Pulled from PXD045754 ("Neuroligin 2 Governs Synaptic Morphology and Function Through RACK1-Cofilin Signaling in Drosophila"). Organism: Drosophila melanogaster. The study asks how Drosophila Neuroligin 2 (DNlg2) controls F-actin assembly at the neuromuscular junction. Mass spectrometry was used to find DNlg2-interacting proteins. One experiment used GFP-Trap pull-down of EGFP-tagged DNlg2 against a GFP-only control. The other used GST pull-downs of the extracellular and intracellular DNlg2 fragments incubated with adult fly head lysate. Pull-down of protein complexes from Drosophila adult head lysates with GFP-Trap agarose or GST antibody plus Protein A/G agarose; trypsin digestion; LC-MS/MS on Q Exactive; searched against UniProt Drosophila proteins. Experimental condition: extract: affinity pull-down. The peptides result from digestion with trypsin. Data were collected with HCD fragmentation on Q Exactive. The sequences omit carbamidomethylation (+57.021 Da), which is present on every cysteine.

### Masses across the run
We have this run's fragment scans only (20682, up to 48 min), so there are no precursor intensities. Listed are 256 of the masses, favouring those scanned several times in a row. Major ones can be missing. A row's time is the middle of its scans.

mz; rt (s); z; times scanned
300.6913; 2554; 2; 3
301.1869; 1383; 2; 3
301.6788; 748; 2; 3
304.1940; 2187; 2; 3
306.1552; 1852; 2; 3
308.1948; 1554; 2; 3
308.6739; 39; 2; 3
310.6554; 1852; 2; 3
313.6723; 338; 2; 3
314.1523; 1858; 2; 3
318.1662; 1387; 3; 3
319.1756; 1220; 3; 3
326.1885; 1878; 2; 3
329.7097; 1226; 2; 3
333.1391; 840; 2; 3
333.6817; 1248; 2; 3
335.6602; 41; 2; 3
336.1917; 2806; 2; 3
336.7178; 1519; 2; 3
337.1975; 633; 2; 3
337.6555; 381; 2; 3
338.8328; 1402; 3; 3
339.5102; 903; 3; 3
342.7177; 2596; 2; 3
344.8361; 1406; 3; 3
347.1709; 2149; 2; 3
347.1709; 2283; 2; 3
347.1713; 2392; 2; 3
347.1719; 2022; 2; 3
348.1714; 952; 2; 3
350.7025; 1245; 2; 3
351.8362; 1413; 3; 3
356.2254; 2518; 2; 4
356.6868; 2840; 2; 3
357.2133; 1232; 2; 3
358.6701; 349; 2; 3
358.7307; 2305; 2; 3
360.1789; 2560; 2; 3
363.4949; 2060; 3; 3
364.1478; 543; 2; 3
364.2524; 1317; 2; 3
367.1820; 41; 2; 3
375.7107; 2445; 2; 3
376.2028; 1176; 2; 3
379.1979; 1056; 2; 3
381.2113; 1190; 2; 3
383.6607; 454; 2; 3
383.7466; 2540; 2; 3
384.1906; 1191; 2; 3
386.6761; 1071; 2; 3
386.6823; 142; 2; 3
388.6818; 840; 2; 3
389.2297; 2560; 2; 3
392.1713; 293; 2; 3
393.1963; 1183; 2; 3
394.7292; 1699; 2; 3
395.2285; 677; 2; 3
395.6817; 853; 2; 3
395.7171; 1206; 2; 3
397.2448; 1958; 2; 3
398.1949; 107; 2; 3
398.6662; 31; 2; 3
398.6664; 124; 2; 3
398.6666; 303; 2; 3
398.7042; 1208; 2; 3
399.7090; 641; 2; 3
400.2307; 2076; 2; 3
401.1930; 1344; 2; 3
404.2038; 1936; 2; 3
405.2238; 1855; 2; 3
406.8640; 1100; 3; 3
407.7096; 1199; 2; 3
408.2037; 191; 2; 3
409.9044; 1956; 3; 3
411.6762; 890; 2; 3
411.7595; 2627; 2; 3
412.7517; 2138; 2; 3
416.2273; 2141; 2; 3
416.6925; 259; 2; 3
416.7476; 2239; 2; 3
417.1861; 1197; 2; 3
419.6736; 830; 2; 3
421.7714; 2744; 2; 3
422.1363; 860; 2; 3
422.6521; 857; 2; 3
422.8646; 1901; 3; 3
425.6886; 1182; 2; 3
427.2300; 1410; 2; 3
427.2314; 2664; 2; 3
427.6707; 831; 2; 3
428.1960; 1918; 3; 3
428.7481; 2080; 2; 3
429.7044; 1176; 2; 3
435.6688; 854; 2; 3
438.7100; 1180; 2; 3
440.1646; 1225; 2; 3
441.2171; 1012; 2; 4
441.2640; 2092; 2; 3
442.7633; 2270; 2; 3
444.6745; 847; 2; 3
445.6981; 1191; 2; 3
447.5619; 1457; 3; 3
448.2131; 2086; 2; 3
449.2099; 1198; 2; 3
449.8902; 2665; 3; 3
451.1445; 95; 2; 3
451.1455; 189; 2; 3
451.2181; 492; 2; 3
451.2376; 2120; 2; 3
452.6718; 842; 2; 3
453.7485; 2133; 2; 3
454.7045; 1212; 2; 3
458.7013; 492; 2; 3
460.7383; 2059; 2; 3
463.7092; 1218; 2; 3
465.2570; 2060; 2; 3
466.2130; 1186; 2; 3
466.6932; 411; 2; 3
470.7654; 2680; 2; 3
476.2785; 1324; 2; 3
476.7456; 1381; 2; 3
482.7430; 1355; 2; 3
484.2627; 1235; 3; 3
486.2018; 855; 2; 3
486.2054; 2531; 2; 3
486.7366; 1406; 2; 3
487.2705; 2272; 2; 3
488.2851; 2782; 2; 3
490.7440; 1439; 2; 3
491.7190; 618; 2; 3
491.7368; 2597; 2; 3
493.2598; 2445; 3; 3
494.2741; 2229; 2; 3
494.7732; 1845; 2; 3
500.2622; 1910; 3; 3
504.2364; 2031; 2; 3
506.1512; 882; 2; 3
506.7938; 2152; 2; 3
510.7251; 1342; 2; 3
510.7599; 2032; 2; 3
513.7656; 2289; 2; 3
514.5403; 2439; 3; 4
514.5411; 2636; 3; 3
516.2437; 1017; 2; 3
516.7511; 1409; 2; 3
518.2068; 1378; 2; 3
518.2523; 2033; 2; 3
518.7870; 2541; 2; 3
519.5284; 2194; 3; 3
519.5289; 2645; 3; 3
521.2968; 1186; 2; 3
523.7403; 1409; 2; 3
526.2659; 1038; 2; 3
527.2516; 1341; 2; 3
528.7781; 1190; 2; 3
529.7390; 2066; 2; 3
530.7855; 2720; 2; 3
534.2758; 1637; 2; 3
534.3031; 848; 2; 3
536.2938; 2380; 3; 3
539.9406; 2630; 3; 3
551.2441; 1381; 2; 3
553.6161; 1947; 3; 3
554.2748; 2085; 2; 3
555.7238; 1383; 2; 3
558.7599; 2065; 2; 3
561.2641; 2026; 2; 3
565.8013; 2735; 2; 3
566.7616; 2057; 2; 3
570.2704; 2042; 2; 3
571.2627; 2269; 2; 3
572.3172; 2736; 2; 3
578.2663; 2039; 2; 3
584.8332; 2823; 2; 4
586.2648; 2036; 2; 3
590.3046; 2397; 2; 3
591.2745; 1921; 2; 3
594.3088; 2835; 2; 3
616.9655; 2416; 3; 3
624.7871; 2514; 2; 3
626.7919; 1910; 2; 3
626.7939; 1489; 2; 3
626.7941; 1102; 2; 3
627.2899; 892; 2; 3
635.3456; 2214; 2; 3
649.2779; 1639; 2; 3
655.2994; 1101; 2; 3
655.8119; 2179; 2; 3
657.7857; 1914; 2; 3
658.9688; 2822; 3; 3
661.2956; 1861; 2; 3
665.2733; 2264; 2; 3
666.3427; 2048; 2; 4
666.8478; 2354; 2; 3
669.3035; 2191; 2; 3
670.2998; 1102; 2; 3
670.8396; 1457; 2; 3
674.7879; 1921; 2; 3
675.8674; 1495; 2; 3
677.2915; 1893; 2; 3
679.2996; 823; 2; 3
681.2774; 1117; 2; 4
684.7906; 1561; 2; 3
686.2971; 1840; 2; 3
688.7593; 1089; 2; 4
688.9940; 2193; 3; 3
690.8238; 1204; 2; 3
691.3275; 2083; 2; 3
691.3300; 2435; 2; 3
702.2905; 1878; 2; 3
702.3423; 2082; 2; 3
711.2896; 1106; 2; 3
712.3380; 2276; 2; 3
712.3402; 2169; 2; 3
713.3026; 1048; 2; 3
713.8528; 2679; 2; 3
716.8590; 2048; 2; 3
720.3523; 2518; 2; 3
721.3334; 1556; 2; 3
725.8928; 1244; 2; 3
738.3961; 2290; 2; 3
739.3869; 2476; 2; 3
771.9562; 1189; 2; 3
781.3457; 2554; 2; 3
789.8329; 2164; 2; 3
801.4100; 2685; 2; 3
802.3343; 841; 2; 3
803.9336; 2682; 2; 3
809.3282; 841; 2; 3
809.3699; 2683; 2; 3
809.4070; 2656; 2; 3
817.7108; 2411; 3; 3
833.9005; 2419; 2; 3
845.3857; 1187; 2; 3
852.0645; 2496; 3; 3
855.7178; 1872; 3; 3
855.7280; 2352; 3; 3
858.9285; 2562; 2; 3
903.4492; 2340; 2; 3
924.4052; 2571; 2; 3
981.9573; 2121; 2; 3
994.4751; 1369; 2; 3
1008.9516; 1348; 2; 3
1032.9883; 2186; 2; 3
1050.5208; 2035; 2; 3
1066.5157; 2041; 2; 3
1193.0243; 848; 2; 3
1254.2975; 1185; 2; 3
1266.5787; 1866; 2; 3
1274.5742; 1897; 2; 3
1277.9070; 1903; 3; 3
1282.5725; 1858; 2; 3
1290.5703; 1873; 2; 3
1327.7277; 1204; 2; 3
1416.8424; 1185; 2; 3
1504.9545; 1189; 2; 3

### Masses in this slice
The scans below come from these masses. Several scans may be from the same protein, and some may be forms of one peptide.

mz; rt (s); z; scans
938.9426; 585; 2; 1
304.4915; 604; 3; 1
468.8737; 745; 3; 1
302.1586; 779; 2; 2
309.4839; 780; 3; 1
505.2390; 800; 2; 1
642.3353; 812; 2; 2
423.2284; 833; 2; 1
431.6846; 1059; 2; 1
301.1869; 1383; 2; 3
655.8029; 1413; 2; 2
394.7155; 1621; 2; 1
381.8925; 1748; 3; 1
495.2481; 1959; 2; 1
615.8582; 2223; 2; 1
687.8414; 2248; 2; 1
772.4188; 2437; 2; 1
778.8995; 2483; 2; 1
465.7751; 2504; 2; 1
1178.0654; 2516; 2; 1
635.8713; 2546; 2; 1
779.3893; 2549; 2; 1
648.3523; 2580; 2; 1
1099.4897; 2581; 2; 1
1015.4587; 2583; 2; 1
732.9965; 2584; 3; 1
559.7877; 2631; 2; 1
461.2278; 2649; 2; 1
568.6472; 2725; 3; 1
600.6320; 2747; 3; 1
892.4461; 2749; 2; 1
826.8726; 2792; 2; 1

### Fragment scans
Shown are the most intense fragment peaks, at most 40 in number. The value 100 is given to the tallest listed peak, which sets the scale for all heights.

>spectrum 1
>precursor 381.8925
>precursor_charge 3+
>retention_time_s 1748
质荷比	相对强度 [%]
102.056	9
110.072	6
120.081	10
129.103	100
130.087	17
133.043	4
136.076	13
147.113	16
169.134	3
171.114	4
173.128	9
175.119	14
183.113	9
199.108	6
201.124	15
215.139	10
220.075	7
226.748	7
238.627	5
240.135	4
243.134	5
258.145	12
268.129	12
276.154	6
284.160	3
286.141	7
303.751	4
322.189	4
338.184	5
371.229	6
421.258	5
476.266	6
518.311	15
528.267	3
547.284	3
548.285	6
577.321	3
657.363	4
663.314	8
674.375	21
Peaks accounted for: {"y1": 147.113, "y2": 276.154, "y5": 577.321, "y6": 674.375, "b2": 243.134, "y1-H2O": 129.103, "y1-NH3": 130.087, "y2-H2O": 258.145, "y3-H2O": 371.229, "a2": 215.139, "internal-PTS-H2O": 268.129, "internal-PTS": 286.141, "internal-PTSIE": 528.267, "immonium E": 102.056}
First choice: IEVKPTSIEK
Estimated confidence: 99%
Lower-ranked matches: n/a

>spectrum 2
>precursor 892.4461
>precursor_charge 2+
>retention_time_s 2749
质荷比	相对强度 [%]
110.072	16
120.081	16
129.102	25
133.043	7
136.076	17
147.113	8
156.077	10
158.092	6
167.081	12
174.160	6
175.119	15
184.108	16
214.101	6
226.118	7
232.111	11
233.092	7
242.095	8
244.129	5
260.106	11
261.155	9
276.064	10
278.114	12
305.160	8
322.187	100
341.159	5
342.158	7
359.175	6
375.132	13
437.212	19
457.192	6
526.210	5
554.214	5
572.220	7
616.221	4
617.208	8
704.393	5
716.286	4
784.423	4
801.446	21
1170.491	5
Peaks accounted for: {"y1": 147.113, "y2": 261.155, "y7": 704.393, "y8": 801.446, "b2": 260.106, "b3": 359.175, "y1-H2O": 129.102, "y2-NH3": 244.129, "y8-NH3": 784.423, "b2-H2O": 242.095, "b5-H2O": 616.221, "b5-NH3": 617.208, "a2": 232.111, "internal-VCD": 375.132, "immonium H": 110.072, "immonium C(cam)": 133.043}
First choice: QMVCDVLHPGLSSVNK
Estimated confidence: 90%
Lower-ranked matches: n/a

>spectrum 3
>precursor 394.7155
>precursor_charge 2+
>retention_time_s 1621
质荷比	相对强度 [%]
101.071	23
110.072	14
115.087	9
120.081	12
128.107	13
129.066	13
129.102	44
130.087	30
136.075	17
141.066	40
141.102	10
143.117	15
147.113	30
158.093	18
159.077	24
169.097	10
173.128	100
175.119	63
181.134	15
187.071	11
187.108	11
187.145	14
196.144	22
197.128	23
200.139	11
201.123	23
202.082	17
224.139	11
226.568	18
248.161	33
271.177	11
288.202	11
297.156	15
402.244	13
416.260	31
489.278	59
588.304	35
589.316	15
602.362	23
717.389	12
Peaks accounted for: {"y1": 175.119, "y2": 288.202, "y3": 402.244, "y4": 489.278, "y5": 602.362, "y6": 717.389, "b2": 187.071, "y1-NH3": 158.093, "y2-NH3": 271.177, "a2": 159.077}
First choice: ADLSNIR
Estimated confidence: 99%
Lower-ranked matches: n/a

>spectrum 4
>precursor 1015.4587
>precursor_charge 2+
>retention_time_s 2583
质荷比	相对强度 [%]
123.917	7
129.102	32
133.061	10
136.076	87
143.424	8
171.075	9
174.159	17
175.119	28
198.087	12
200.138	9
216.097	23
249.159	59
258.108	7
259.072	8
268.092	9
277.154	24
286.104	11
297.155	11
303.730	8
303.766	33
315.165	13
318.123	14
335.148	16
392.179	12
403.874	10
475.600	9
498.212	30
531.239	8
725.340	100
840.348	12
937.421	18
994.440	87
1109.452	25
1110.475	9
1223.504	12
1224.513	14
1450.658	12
Peaks accounted for: {"y1": 175.119, "y2": 335.148, "y3": 498.212, "y6": 725.340, "y8": 937.421, "y9": 994.440, "y10": 1109.452, "y11": 1223.504, "y13": 1450.658, "b2": 277.154, "b3": 392.179, "y2-NH3": 318.123, "a2": 249.159, "internal-TN-H2O": 198.087, "internal-TN": 216.097, "immonium Y": 136.076, "y11 isotope": 1224.513}
First choice: YLDSTNLNDGPDGGIYCR
Estimated confidence: 90%
Lower-ranked matches: n/a

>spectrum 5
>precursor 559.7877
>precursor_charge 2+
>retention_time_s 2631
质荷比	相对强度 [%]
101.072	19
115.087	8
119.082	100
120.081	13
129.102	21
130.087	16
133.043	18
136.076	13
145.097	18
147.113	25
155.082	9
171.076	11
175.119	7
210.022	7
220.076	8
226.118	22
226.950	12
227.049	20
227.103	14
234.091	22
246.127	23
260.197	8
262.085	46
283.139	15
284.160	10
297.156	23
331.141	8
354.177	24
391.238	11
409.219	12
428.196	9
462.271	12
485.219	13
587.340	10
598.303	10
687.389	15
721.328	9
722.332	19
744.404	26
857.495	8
Peaks accounted for: {"y1": 147.113, "y2": 260.197, "y3": 391.238, "y4": 462.271, "y6": 687.389, "y7": 744.404, "y8": 857.495, "b2": 262.085, "y1-H2O": 129.102, "y1-NH3": 130.087, "a2": 234.091, "internal-GPQ": 283.139, "internal-PQA": 297.156, "internal-CLG": 331.141, "internal-GPQA": 354.177, "internal-CLGP": 428.196, "immonium Q": 101.072, "immonium C(cam)": 133.043}
First choice: TCLGPQAMLK
Estimated confidence: 99%
Lower-ranked matches: n/a

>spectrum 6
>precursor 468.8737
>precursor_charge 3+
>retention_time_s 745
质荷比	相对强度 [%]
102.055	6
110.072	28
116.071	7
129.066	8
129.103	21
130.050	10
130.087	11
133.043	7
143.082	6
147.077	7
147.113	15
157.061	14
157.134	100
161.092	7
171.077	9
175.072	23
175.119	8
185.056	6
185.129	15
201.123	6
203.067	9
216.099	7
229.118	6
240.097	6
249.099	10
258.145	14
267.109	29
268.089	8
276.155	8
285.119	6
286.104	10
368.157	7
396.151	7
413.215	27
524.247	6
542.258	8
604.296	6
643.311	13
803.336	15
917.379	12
Peaks accounted for: {"y1": 147.113, "y2": 276.155, "y3": 413.215, "y4": 542.258, "y5": 643.311, "y6": 803.336, "y7": 917.379, "b2": 185.129, "y1-H2O": 129.103, "y1-NH3": 130.087, "y2-H2O": 258.145, "y4-H2O": 524.247, "a2": 157.134, "internal-DS-CO": 175.072, "internal-DS-H2O": 185.056, "internal-LD-CO": 201.123, "internal-DS": 203.067, "internal-TN": 216.099, "internal-LD": 229.118, "internal-EH-H2O": 249.099, "internal-EH": 267.109, "internal-TEH": 368.157, "internal-EHE": 396.151, "immonium E": 102.055, "immonium H": 110.072, "immonium C(cam)": 133.043}
First choice: ALDSTNCTEHEK
Estimated confidence: 99%
Lower-ranked matches: n/a

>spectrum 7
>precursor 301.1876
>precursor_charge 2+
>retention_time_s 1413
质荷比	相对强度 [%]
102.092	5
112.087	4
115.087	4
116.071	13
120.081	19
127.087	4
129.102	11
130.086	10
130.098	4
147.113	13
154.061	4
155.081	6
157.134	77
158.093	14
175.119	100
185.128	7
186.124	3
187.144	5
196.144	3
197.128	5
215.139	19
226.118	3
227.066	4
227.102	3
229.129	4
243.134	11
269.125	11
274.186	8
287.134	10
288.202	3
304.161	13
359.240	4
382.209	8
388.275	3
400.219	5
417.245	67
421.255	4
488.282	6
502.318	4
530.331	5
Peaks accounted for: {"y1": 147.113, "y5": 417.245, "y6": 488.282, "b2": 185.128, "y1-H2O": 129.102, "y1-NH3": 130.086, "y2-H2O": 186.124, "y5-NH3": 400.219, "a2": 157.134}
First choice: IAGVGGK
Estimated confidence: 85%
Lower-ranked matches: n/a

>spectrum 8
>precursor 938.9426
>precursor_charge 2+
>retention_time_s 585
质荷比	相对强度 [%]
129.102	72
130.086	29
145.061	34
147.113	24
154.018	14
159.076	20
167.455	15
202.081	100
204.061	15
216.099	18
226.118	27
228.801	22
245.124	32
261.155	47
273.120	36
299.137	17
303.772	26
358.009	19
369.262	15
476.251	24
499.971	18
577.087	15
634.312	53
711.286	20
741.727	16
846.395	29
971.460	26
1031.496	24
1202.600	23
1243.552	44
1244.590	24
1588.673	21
Peaks accounted for: {"y1": 147.113, "y2": 261.155, "y4": 476.251, "y6": 634.312, "y8": 846.395, "b2": 145.061, "b3": 202.081, "b4": 273.120, "b12": 1031.496, "b14": 1243.552, "y1-H2O": 129.102, "y1-NH3": 130.086, "a4": 245.124, "internal-AS": 159.076, "internal-SQ": 216.099}
First choice: SGGASGTGTAQRPN[Deamidated]GTSQNK
Estimated confidence: 85%
Lower-ranked matches: n/a

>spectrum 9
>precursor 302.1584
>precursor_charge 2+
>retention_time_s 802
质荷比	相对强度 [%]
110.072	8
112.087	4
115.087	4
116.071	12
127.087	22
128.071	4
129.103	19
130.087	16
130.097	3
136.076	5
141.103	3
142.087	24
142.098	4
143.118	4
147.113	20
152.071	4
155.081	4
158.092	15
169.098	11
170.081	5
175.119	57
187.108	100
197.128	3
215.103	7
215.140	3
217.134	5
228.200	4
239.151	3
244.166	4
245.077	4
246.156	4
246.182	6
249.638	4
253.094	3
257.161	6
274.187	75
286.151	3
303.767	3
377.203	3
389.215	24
Peaks accounted for: none made
First choice: unknown

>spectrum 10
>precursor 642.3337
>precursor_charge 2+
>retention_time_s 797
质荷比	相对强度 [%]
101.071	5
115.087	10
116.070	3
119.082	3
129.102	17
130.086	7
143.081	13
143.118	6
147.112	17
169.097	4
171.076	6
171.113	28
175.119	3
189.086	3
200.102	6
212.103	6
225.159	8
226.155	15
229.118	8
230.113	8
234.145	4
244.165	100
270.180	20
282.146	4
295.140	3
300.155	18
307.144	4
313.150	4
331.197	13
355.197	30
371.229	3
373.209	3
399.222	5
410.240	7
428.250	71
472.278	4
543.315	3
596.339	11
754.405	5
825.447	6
Peaks accounted for: {"y1": 147.112, "y2": 234.145, "y3": 331.197, "y4": 428.250, "y6": 596.339, "y8": 754.405, "y9": 825.447, "b2": 143.081, "b3": 230.113, "y1-H2O": 129.102, "y1-NH3": 130.086, "y4-H2O": 410.240, "b3-H2O": 212.103, "b4-H2O": 313.150, "a2": 115.087, "internal-PPS": 282.146, "immonium Q": 101.071}
First choice: AASTQAGTPAPPSK
Estimated confidence: 99%
Lower-ranked matches: n/a

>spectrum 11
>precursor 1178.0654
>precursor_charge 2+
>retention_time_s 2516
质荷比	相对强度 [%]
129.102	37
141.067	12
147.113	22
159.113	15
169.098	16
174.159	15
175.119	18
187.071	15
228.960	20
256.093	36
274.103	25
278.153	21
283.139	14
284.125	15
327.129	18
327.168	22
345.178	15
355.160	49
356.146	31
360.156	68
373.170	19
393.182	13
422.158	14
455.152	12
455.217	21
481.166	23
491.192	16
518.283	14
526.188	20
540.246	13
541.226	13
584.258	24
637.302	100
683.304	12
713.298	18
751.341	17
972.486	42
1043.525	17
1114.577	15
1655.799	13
Peaks accounted for: {"y1": 147.113, "y4": 518.283, "y8": 972.486, "y9": 1043.525, "y10": 1114.577, "b2": 187.071, "b3": 274.103, "b4": 373.170, "y1-H2O": 129.102, "b3-H2O": 256.093, "b4-H2O": 355.160, "a4": 345.178, "internal-PAN": 283.139, "internal-AGTP": 327.168, "internal-PEE": 356.146, "internal-PEEV": 455.217, "internal-PANEE": 541.226, "internal-PEEVE": 584.258, "internal-PEEVEE": 713.298}
First choice: ADSVVAGTPANEEAAPEEVEEIK
Estimated confidence: 90%
Lower-ranked matches: n/a

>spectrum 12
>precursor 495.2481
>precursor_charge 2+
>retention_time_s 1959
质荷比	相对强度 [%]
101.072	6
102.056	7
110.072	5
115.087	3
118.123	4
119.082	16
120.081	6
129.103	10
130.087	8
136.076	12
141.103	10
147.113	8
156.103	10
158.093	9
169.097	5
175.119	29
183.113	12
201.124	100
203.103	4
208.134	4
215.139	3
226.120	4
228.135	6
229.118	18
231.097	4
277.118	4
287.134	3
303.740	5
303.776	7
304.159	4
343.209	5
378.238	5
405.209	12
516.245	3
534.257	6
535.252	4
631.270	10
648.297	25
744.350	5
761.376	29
Peaks accounted for: {"y1": 175.119, "y2": 304.159, "y3": 405.209, "y4": 534.257, "y5": 648.297, "y6": 761.376, "b2": 229.118, "y1-NH3": 158.093, "y2-NH3": 287.134, "y4-H2O": 516.245, "y5-NH3": 631.270, "y6-NH3": 744.350, "a2": 201.124, "internal-ET-CO": 203.103, "internal-LN": 228.135, "internal-ET": 231.097, "immonium E": 102.056}
First choice: DILNETER
Estimated confidence: 99%
Lower-ranked matches: n/a

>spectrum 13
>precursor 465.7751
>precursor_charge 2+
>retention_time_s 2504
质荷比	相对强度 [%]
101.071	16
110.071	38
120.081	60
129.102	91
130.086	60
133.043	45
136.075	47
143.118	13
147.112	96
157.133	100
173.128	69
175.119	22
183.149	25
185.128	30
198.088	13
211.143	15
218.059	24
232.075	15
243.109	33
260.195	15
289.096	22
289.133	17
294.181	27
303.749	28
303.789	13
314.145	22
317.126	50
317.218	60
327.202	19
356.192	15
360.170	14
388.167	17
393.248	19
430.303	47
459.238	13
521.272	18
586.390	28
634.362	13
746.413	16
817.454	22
Peaks accounted for: {"y1": 147.112, "y2": 260.195, "y3": 317.218, "y4": 430.303, "y6": 586.390, "y7": 746.413, "y8": 817.454, "b2": 185.128, "y1-H2O": 129.102, "y1-NH3": 130.086, "a2": 157.133, "internal-ACG": 289.096, "internal-CGV": 317.126, "internal-GVIG": 327.202, "internal-ACGV": 388.167, "immonium C(cam)": 133.043}
First choice: IACGVIGIK
Estimated confidence: 99%
Lower-ranked matches: n/a

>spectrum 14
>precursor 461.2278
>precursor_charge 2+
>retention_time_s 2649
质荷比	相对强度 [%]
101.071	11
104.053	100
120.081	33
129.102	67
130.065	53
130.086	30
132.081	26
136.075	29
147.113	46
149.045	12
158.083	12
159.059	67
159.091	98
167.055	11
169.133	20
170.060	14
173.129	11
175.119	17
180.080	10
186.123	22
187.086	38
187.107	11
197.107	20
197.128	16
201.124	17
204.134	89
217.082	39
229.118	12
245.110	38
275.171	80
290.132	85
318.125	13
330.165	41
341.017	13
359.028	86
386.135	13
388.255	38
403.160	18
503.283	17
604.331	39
Peaks accounted for: {"y1": 147.113, "y2": 204.134, "y3": 275.171, "y4": 388.255, "y5": 503.283, "y6": 604.331, "b2": 318.125, "y1-H2O": 129.102, "y1-NH3": 130.086, "y2-H2O": 186.123, "y2-NH3": 187.107, "a2": 290.132, "internal-DL-CO": 201.124, "internal-TD": 217.082, "internal-DL": 229.118, "internal-TDL": 330.165, "internal-WTD": 403.160, "immonium M": 104.053, "immonium W": 159.091}
First choice: MWTDLAGK
Estimated confidence: 99%
Lower-ranked matches: n/a

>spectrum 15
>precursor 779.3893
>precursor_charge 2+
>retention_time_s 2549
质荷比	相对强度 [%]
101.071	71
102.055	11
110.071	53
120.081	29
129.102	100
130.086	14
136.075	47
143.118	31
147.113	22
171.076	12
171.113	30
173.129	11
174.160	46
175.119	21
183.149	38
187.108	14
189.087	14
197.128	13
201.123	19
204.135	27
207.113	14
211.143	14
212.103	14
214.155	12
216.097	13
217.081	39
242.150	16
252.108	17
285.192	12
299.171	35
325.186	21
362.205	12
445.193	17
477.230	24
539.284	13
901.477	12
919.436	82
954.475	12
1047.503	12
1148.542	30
Peaks accounted for: {"y1": 147.113, "y3": 362.205, "y4": 477.230, "b2": 217.081, "b4": 445.193, "y1-H2O": 129.102, "y1-NH3": 130.086, "a2": 189.087, "immonium Q": 101.071}
First choice: TDLDVNPINVN[Deamidated]SQK
Estimated confidence: 80%
Lower-ranked matches: n/a

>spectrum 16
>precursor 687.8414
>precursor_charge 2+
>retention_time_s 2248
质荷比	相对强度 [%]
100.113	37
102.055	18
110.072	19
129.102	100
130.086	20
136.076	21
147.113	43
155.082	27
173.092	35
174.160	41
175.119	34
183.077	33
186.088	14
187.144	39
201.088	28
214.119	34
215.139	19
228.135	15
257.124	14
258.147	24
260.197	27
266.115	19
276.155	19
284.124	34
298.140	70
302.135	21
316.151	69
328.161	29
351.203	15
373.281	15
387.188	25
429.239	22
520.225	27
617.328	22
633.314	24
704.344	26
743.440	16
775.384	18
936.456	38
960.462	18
Peaks accounted for: {"y1": 147.113, "y2": 276.155, "y4": 520.225, "y5": 633.314, "y6": 704.344, "y7": 775.384, "y9": 960.462, "b2": 201.088, "b3": 302.135, "y1-H2O": 129.102, "y1-NH3": 130.086, "y2-H2O": 258.147, "y3-H2O": 387.188, "b2-H2O": 183.077, "b3-H2O": 284.124, "a1": 102.055, "a2": 173.092, "internal-AAA": 214.119, "internal-NAA": 257.124, "internal-NAAA": 328.161}
First choice: EATLNAAALDEEK
Estimated confidence: 99%
Lower-ranked matches: n/a

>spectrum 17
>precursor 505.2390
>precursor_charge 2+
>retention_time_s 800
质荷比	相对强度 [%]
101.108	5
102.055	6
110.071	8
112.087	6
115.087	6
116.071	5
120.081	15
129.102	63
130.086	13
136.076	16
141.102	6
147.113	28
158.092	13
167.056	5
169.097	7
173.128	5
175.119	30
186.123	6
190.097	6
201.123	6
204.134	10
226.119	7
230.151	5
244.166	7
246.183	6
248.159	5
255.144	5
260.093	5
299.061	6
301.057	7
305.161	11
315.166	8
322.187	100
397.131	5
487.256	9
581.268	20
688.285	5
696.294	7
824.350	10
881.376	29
Peaks accounted for: {"y1": 175.119, "y2": 322.187, "y5": 581.268, "y6": 696.294, "y8": 824.350, "y9": 881.376, "b2": 186.123, "b8": 688.285, "y1-NH3": 158.092, "y2-NH3": 305.161, "b2-NH3": 169.097, "b3-NH3": 226.119, "a1": 101.108, "immonium R-NH3": 112.087, "immonium F": 120.081}
First choice: KGGADSGDFR
Estimated confidence: 99%
Lower-ranked matches: n/a

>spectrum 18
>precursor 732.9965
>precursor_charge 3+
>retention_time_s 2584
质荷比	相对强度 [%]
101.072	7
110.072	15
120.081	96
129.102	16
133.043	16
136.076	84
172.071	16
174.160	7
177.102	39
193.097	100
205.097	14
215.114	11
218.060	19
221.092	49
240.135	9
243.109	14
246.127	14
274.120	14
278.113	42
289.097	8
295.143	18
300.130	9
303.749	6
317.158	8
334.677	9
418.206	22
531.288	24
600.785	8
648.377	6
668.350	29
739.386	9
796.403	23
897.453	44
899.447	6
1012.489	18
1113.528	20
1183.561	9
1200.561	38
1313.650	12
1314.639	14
Peaks accounted for: {"y3": 418.206, "y4": 531.288, "y5": 668.350, "y5++": 334.677, "y6": 739.386, "y7": 796.403, "y8": 897.453, "y9": 1012.489, "y10": 1113.528, "y11": 1200.561, "y11++": 600.785, "y12": 1313.650, "b2": 221.092, "b3": 278.113, "a2": 193.097, "internal-GGG": 172.071, "internal-GF-CO": 177.102, "internal-GF": 205.097, "internal-GC": 218.060, "internal-GGGA": 243.109, "internal-CL-CO": 246.127, "internal-CL": 274.120, "internal-AGC": 289.097, "immonium H": 110.072, "immonium F": 120.081, "immonium C(cam)": 133.043, "immonium Y": 136.076}
First choice: GYGFGGGAGCLSTDTGAHLNRE
Estimated confidence: 99%
Lower-ranked matches: n/a

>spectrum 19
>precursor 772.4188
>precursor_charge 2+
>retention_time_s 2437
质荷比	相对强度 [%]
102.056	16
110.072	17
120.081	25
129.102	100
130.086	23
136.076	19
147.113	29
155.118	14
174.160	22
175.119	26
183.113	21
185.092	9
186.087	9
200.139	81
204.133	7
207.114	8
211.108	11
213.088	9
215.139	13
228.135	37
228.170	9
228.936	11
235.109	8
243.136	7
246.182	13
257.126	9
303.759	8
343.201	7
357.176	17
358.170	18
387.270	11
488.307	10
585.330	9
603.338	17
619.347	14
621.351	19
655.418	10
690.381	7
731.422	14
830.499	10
Peaks accounted for: {"y1": 147.113, "y2": 246.182, "y4": 488.307, "y5": 603.338, "y6": 731.422, "y7": 830.499, "b2": 228.135, "b3": 357.176, "y1-H2O": 129.102, "y1-NH3": 130.086, "y2-H2O": 228.170, "y5-H2O": 585.330, "b2-NH3": 211.108, "a2": 200.139, "internal-ANA": 257.126, "internal-TANA": 358.170, "immonium E": 102.056}
First choice: NLETANAVKDEIVK
Estimated confidence: 99%
Lower-ranked matches: n/a

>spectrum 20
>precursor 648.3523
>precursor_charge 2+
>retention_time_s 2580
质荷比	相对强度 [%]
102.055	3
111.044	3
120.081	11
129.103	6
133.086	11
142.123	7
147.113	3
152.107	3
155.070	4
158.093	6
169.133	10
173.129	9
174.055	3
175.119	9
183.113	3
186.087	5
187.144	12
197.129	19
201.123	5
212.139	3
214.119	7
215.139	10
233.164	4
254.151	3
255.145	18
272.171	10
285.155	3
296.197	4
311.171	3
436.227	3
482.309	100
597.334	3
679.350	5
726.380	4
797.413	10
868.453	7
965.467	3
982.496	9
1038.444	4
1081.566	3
Peaks accounted for: {"y1": 175.119, "y2": 272.171, "y4": 482.309, "y5": 597.334, "y6": 726.380, "y7": 797.413, "y8": 868.453, "y9": 982.496, "y10": 1081.566, "b2": 215.139, "y1-NH3": 158.093, "y2-NH3": 255.145, "y9-NH3": 965.467, "b2-H2O": 197.129, "b3-H2O": 296.197, "a2": 187.144, "internal-TV-CO": 173.129, "internal-TV-H2O": 183.113, "internal-NA": 186.087, "internal-TV": 201.123, "internal-VN": 214.119, "internal-VNA": 285.155, "immonium E": 102.055}
First choice: LTVNAAEDPLPR
Estimated confidence: 99%
Lower-ranked matches: n/a

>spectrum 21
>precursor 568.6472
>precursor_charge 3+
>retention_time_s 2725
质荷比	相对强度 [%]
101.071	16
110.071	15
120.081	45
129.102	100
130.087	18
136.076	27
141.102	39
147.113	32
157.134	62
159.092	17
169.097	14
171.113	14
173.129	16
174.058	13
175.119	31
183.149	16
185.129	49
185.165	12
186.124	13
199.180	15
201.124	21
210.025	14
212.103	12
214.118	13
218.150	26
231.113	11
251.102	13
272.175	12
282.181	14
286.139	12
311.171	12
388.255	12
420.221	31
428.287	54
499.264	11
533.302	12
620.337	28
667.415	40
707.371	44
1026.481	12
Peaks accounted for: {"y1": 175.119, "y4": 420.221, "y5": 533.302, "y6": 620.337, "y7": 707.371}
First choice: LKDGASIVNVSSIASSR
Estimated confidence: 90%
Lower-ranked matches: n/a

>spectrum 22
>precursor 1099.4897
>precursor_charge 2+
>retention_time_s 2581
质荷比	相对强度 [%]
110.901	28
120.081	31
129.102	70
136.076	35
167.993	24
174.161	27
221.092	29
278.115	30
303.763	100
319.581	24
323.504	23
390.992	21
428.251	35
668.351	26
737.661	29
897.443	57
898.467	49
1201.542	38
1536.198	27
Peaks accounted for: {"y5": 668.351, "y8": 897.443, "b2": 221.092, "b3": 278.115, "immonium F": 120.081, "immonium Y": 136.076}
First choice: GYGFGGGAGCLSTDTGAHLNRE selected as M+1
Estimated confidence: 60%
Lower-ranked matches: n/a

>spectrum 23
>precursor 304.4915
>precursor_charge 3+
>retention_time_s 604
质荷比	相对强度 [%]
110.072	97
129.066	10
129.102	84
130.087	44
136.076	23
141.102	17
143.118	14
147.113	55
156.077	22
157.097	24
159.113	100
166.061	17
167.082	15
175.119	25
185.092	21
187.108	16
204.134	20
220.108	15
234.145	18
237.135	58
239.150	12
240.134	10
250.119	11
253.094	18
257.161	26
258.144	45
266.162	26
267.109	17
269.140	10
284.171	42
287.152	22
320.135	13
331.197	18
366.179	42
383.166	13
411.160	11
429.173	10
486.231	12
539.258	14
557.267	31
Peaks accounted for: {"y1": 147.113, "y2": 284.171, "y4": 486.231, "y5": 557.267, "y1-H2O": 129.102, "y1-NH3": 130.087, "y2-H2O": 266.162, "y5-H2O": 539.258, "a2": 141.102, "internal-SVA-H2O": 240.134, "internal-SVA": 258.144, "internal-ASDH": 411.160, "immonium H": 110.072}
First choice: APSVASDHK
Estimated confidence: 99%
Lower-ranked matches: n/a

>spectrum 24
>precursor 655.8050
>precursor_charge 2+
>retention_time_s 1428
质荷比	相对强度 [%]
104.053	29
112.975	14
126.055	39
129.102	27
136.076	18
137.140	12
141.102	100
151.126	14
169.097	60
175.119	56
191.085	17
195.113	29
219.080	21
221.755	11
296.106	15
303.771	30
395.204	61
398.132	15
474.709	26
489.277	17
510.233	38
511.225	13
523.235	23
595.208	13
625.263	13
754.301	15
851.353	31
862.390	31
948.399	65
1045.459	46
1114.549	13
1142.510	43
Peaks accounted for: {"y1": 175.119, "y3": 395.204, "y4": 510.233, "y5": 625.263, "y6": 754.301, "y7": 851.353, "y8": 948.399, "y8++": 474.709, "y9": 1045.459, "y9++": 523.235, "y10": 1142.510, "b2": 169.097, "a2": 141.102, "internal-PP": 195.113, "immonium Y": 136.076}
First choice: APPPPPEDDGYR
Estimated confidence: 99%
Lower-ranked matches: n/a

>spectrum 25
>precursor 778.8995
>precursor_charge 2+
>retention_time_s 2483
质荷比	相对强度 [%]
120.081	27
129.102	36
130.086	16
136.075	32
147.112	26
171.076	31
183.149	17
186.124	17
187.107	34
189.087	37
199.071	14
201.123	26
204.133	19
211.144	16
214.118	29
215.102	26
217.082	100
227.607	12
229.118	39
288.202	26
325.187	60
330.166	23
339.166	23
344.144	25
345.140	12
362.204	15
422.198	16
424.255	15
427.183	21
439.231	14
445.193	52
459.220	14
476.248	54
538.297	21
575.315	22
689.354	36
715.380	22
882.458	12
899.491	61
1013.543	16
Peaks accounted for: {"y1": 147.112, "y3": 362.204, "y4": 476.248, "y5": 575.315, "y6": 689.354, "y8": 899.491, "y9": 1013.543, "b2": 217.082, "b3": 330.166, "b4": 445.193, "y1-H2O": 129.102, "y1-NH3": 130.086, "y4-NH3": 459.220, "y8-NH3": 882.458, "b2-H2O": 199.071, "b4-H2O": 427.183, "a2": 189.087, "internal-PI-CO": 183.149, "internal-VN-CO": 186.124, "internal-DV-CO": 187.107, "internal-DL-CO": 201.123, "internal-PI": 211.144, "internal-VN": 214.118, "internal-DV": 215.102, "internal-DL": 229.118, "internal-NPI": 325.187, "internal-DLD": 344.144, "internal-VNPI": 424.255, "internal-NPIN": 439.231, "internal-PINVN": 538.297}
First choice: TDLDVNPINVNSQK
Estimated confidence: 99%
Lower-ranked matches: n/a

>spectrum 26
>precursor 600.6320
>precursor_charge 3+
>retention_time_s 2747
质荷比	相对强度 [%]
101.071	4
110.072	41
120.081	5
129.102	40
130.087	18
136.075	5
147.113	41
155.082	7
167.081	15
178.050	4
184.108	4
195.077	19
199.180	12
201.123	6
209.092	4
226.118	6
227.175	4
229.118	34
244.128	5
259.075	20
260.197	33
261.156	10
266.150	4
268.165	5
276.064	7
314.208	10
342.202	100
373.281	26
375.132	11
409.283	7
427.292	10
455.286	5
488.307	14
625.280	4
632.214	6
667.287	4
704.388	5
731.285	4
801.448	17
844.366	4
Compared with scan 2, this peptide measures about 16.00 Da heavier. The peaks in common include that scan's y1, y2, y7 and y8.
Peaks accounted for: {"y1": 147.113, "y2": 261.156, "y7": 704.388, "y8": 801.448, "y1-H2O": 129.102, "y1-NH3": 130.087, "y2-NH3": 244.128, "b2-NH3": 259.075, "b5-H2O": 632.214, "b6-H2O": 731.285, "b7-H2O": 844.366, "b11-NH3++": 625.280, "a1": 101.071, "internal-PGL": 268.165, "internal-VCD": 375.132, "immonium H": 110.072}
First choice: QM[Oxidation]VCDVLHPGLSSVNK
Estimated confidence: 90%
Lower-ranked matches: n/a

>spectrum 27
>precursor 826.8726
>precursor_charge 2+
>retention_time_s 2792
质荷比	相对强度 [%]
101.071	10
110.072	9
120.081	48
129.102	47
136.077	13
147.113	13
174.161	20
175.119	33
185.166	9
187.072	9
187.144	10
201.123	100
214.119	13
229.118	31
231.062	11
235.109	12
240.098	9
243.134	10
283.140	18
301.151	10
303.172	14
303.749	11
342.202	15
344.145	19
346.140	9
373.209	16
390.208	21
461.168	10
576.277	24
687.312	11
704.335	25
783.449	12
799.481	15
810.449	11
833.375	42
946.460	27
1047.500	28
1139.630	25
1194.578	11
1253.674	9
Peaks accounted for: {"y1": 175.119, "y2": 303.172, "y3": 390.208, "y5": 576.277, "y6": 704.335, "y7": 833.375, "y8": 946.460, "y9": 1047.500, "y10": 1194.578, "b2": 229.118, "b3": 344.145, "y6-NH3": 687.312, "a2": 201.123, "internal-GE": 187.072, "internal-DD": 231.062, "internal-IE": 243.134, "immonium Q": 101.071, "immonium F": 120.081}
First choice: DLDDFTIEQGESQR
Estimated confidence: 99%
Lower-ranked matches: n/a

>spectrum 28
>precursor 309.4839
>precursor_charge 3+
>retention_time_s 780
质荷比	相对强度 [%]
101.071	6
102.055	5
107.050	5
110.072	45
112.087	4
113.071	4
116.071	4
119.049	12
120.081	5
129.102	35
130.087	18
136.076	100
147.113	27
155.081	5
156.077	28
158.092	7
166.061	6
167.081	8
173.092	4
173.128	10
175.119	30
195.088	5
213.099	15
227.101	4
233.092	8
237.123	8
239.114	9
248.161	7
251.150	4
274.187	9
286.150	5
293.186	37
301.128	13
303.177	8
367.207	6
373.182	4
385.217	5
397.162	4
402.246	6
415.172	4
Peaks accounted for: {"y1": 147.113, "y2": 248.161, "y3": 385.217, "y1-H2O": 129.102, "y1-NH3": 130.087, "y2-NH3++": 116.071, "y3-H2O": 367.207, "a2": 237.123, "internal-HT": 239.114, "internal-YH": 301.128, "internal-NYH": 415.172, "immonium H": 110.072, "immonium Y": 136.076}
First choice: TYNYHTK
Estimated confidence: 85%
Lower-ranked matches: n/a

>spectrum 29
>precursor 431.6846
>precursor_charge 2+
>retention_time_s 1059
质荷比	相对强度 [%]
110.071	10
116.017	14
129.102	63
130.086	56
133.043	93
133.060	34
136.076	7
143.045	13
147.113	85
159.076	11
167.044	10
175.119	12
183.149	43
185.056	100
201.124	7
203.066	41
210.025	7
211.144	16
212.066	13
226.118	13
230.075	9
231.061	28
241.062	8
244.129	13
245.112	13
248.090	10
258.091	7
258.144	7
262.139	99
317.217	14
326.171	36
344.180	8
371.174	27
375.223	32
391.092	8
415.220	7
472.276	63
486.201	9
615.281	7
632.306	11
Peaks accounted for: {"y1": 147.113, "y2": 262.139, "y3": 375.223, "y4": 472.276, "y5": 632.306, "b2": 231.061, "b3": 391.092, "y1-H2O": 129.102, "y1-NH3": 130.086, "y2-H2O": 244.129, "y2-NH3": 245.112, "y5-NH3": 615.281, "a2": 203.066, "internal-PL-CO": 183.149, "internal-PL": 211.144, "internal-CP": 258.091, "internal-PLD": 326.171, "internal-CPL": 371.174, "internal-DCPL": 486.201, "immonium C(cam)": 133.043}
First choice: DDCPLDK
Estimated confidence: 99%
Lower-ranked matches: n/a

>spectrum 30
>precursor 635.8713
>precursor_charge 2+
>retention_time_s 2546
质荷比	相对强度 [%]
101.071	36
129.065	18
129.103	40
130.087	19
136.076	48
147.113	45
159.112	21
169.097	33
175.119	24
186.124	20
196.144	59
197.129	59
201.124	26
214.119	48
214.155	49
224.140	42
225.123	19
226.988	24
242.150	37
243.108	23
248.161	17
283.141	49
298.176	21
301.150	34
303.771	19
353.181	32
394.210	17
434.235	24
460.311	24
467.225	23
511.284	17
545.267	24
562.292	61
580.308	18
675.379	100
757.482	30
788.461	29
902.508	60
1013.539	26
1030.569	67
Peaks accounted for: {"y1": 147.113, "y2": 248.161, "y4": 460.311, "y7": 757.482, "b2": 214.119, "b3": 301.150, "y1-H2O": 129.103, "y1-NH3": 130.087, "b3-H2O": 283.141, "a2": 186.124, "internal-PTV": 298.176}
First choice: VNSVNPTVVLTK
Estimated confidence: 99%
Lower-ranked matches: n/a

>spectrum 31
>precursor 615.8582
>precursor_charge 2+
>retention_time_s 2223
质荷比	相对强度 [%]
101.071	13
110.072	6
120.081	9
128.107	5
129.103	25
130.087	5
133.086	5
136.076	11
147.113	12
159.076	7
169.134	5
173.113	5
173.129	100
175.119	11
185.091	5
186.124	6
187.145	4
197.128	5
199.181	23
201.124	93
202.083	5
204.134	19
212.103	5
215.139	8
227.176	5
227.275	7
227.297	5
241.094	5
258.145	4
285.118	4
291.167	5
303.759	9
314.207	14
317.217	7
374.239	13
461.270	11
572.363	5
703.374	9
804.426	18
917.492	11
Peaks accounted for: {"y1": 147.113, "y2": 204.134, "y3": 317.217, "y4": 374.239, "y5": 461.270, "y8": 703.374, "y9": 804.426, "y10": 917.492, "b2": 201.124, "b3": 314.207, "y1-H2O": 129.103, "y1-NH3": 130.087, "y2-H2O": 186.124, "a2": 173.129, "internal-TG": 159.076, "internal-IT-CO": 187.145, "internal-IT-H2O": 197.128, "internal-II-CO": 199.181, "internal-NS": 202.083, "internal-IT": 215.139, "internal-II": 227.176, "internal-SGI": 258.145}
First choice: TVIITGANSGIGK
Estimated confidence: 99%
Lower-ranked matches: n/a

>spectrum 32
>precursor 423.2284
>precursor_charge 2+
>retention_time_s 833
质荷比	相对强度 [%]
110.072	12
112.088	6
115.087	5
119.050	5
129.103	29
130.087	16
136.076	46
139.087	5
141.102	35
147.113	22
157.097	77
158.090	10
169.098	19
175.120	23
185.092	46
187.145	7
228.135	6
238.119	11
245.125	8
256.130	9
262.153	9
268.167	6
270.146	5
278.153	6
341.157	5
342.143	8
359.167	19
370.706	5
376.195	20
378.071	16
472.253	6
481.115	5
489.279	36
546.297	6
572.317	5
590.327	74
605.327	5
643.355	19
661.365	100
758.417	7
Peaks accounted for: {"y1": 147.113, "y5": 590.327, "y6": 661.365, "y7": 758.417, "b2": 185.092, "b3": 256.130, "y1-H2O": 129.103, "y1-NH3": 130.087, "y5-H2O": 572.317, "y6-H2O": 643.355, "y7-H2O++": 370.706, "b3-H2O": 238.119, "a2": 157.097, "a3": 228.135, "internal-PA-CO": 141.102, "internal-PA": 169.098}
First choice: SPALWGSK
Estimated confidence: 95%
Lower-ranked matches: n/a

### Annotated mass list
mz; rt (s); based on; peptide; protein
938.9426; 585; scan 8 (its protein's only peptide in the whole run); SGGASGTGTAQRPN[Deamidated]GTSQNK; Rab5 (rests on one peptide)
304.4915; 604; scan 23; APSVASDHK; fln
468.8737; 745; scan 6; ALDSTNCTEHEK; Mlp60A
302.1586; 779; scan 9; no label; -
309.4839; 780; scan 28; TYNYHTK; fln
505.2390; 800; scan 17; KGGADSGDFR; Droj2
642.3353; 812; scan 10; AASTQAGTPAPPSK; fln
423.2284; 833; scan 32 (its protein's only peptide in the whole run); SPALWGSK; pol (rests on one peptide)
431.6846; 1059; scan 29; DDCPLDK; Alr
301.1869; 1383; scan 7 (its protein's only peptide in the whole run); IAGVGGK; GH25466p (Q9VVE3) (rests on one peptide)
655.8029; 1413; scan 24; APPPPPEDDGYR; fln
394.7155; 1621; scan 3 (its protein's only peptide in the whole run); ADLSNIR; Rab5 (rests on one peptide)
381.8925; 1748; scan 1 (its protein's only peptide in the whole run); IEVKPTSIEK; Gmppb (rests on one peptide)
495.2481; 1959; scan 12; DILNETER; CCT3
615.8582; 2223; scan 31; TVIITGANSGIGK; LD11952p (D0IQ98)
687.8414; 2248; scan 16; EATLNAAALDEEK; LD11952p (D0IQ98)
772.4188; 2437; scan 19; NLETANAVKDEIVK; LD11952p (D0IQ98)
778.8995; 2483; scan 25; TDLDVNPINVNSQK; Alr
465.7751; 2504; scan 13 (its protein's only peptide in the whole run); IACGVIGIK; Sod3 (rests on one peptide)
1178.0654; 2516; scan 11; ADSVVAGTPANEEAAPEEVEEIK; fln
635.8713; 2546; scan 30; VNSVNPTVVLTK; RH57257p (Q9VWP2)
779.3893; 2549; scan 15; TDLDVNPINVN[Deamidated]SQK (uncertain); Alr, if the peptide is right
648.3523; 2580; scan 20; LTVNAAEDPLPR; Alr
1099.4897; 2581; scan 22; GYGFGGGAGCLSTDTGAHLNRE selected as M+1 (uncertain); Mlp60A, if the peptide is right
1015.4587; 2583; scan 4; YLDSTNLNDGPDGGIYCR; Mlp60A
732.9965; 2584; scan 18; GYGFGGGAGCLSTDTGAHLNRE; Mlp60A
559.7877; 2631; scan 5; TCLGPQAMLK; CCT3
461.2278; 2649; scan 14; MWTDLAGK; RH57257p (Q9VWP2)
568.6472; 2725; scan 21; LKDGASIVNVSSIASSR; RH57257p (Q9VWP2)
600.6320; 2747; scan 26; QM[Oxidation]VCDVLHPGLSSVNK; RpS24
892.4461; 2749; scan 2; QMVCDVLHPGLSSVNK; RpS24
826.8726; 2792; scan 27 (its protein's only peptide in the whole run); DLDDFTIEQGESQR; PAPLA1 (rests on one peptide)

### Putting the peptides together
- Scans 3 and 8: 2 peptides of Ras-related protein Rab5 (Rab5, Q9V3I2). These scans cover residues 7-26 and 144-150 of its 219 residues.
- Scans 4, 6 and 18: 3 peptides of Muscle LIM protein 60A (Mlp60A, B7YZP9). These scans cover residues 44-55, 71-92 and 445-462 of its 486 residues. Scan 22 may belong here too.
- Scans 5 and 12: 2 peptides of T-complex protein 1 subunit gamma (CCT3, P48605). These scans cover residues 40-49 and 384-391 of its 544 residues.
- Scans 10, 11, 23, 24 and 28: 5 peptides of Flightin (fln, P35554). These scans cover residues 19-76 and 165-171 of its 182 residues.
- Scans 14, 21 and 30: 3 peptides of RH57257p (Dmel\CG7322, Q9VWP2). These scans cover residues 1-8, 123-139 and 172-183 of its 242 residues.
- Scans 16, 19 and 31: 3 peptides of LD11952p (CG7675-RB, D0IQ98). These scans cover residues 88-100, 119-132 and 337-349 of its 370 residues.
- Scans 20, 25 and 29: 3 peptides of Sulfhydryl oxidase (Alr, C0PVB3). These scans cover residues 142-160 and 212-225 of its 266 residues. Scan 15 may belong here too.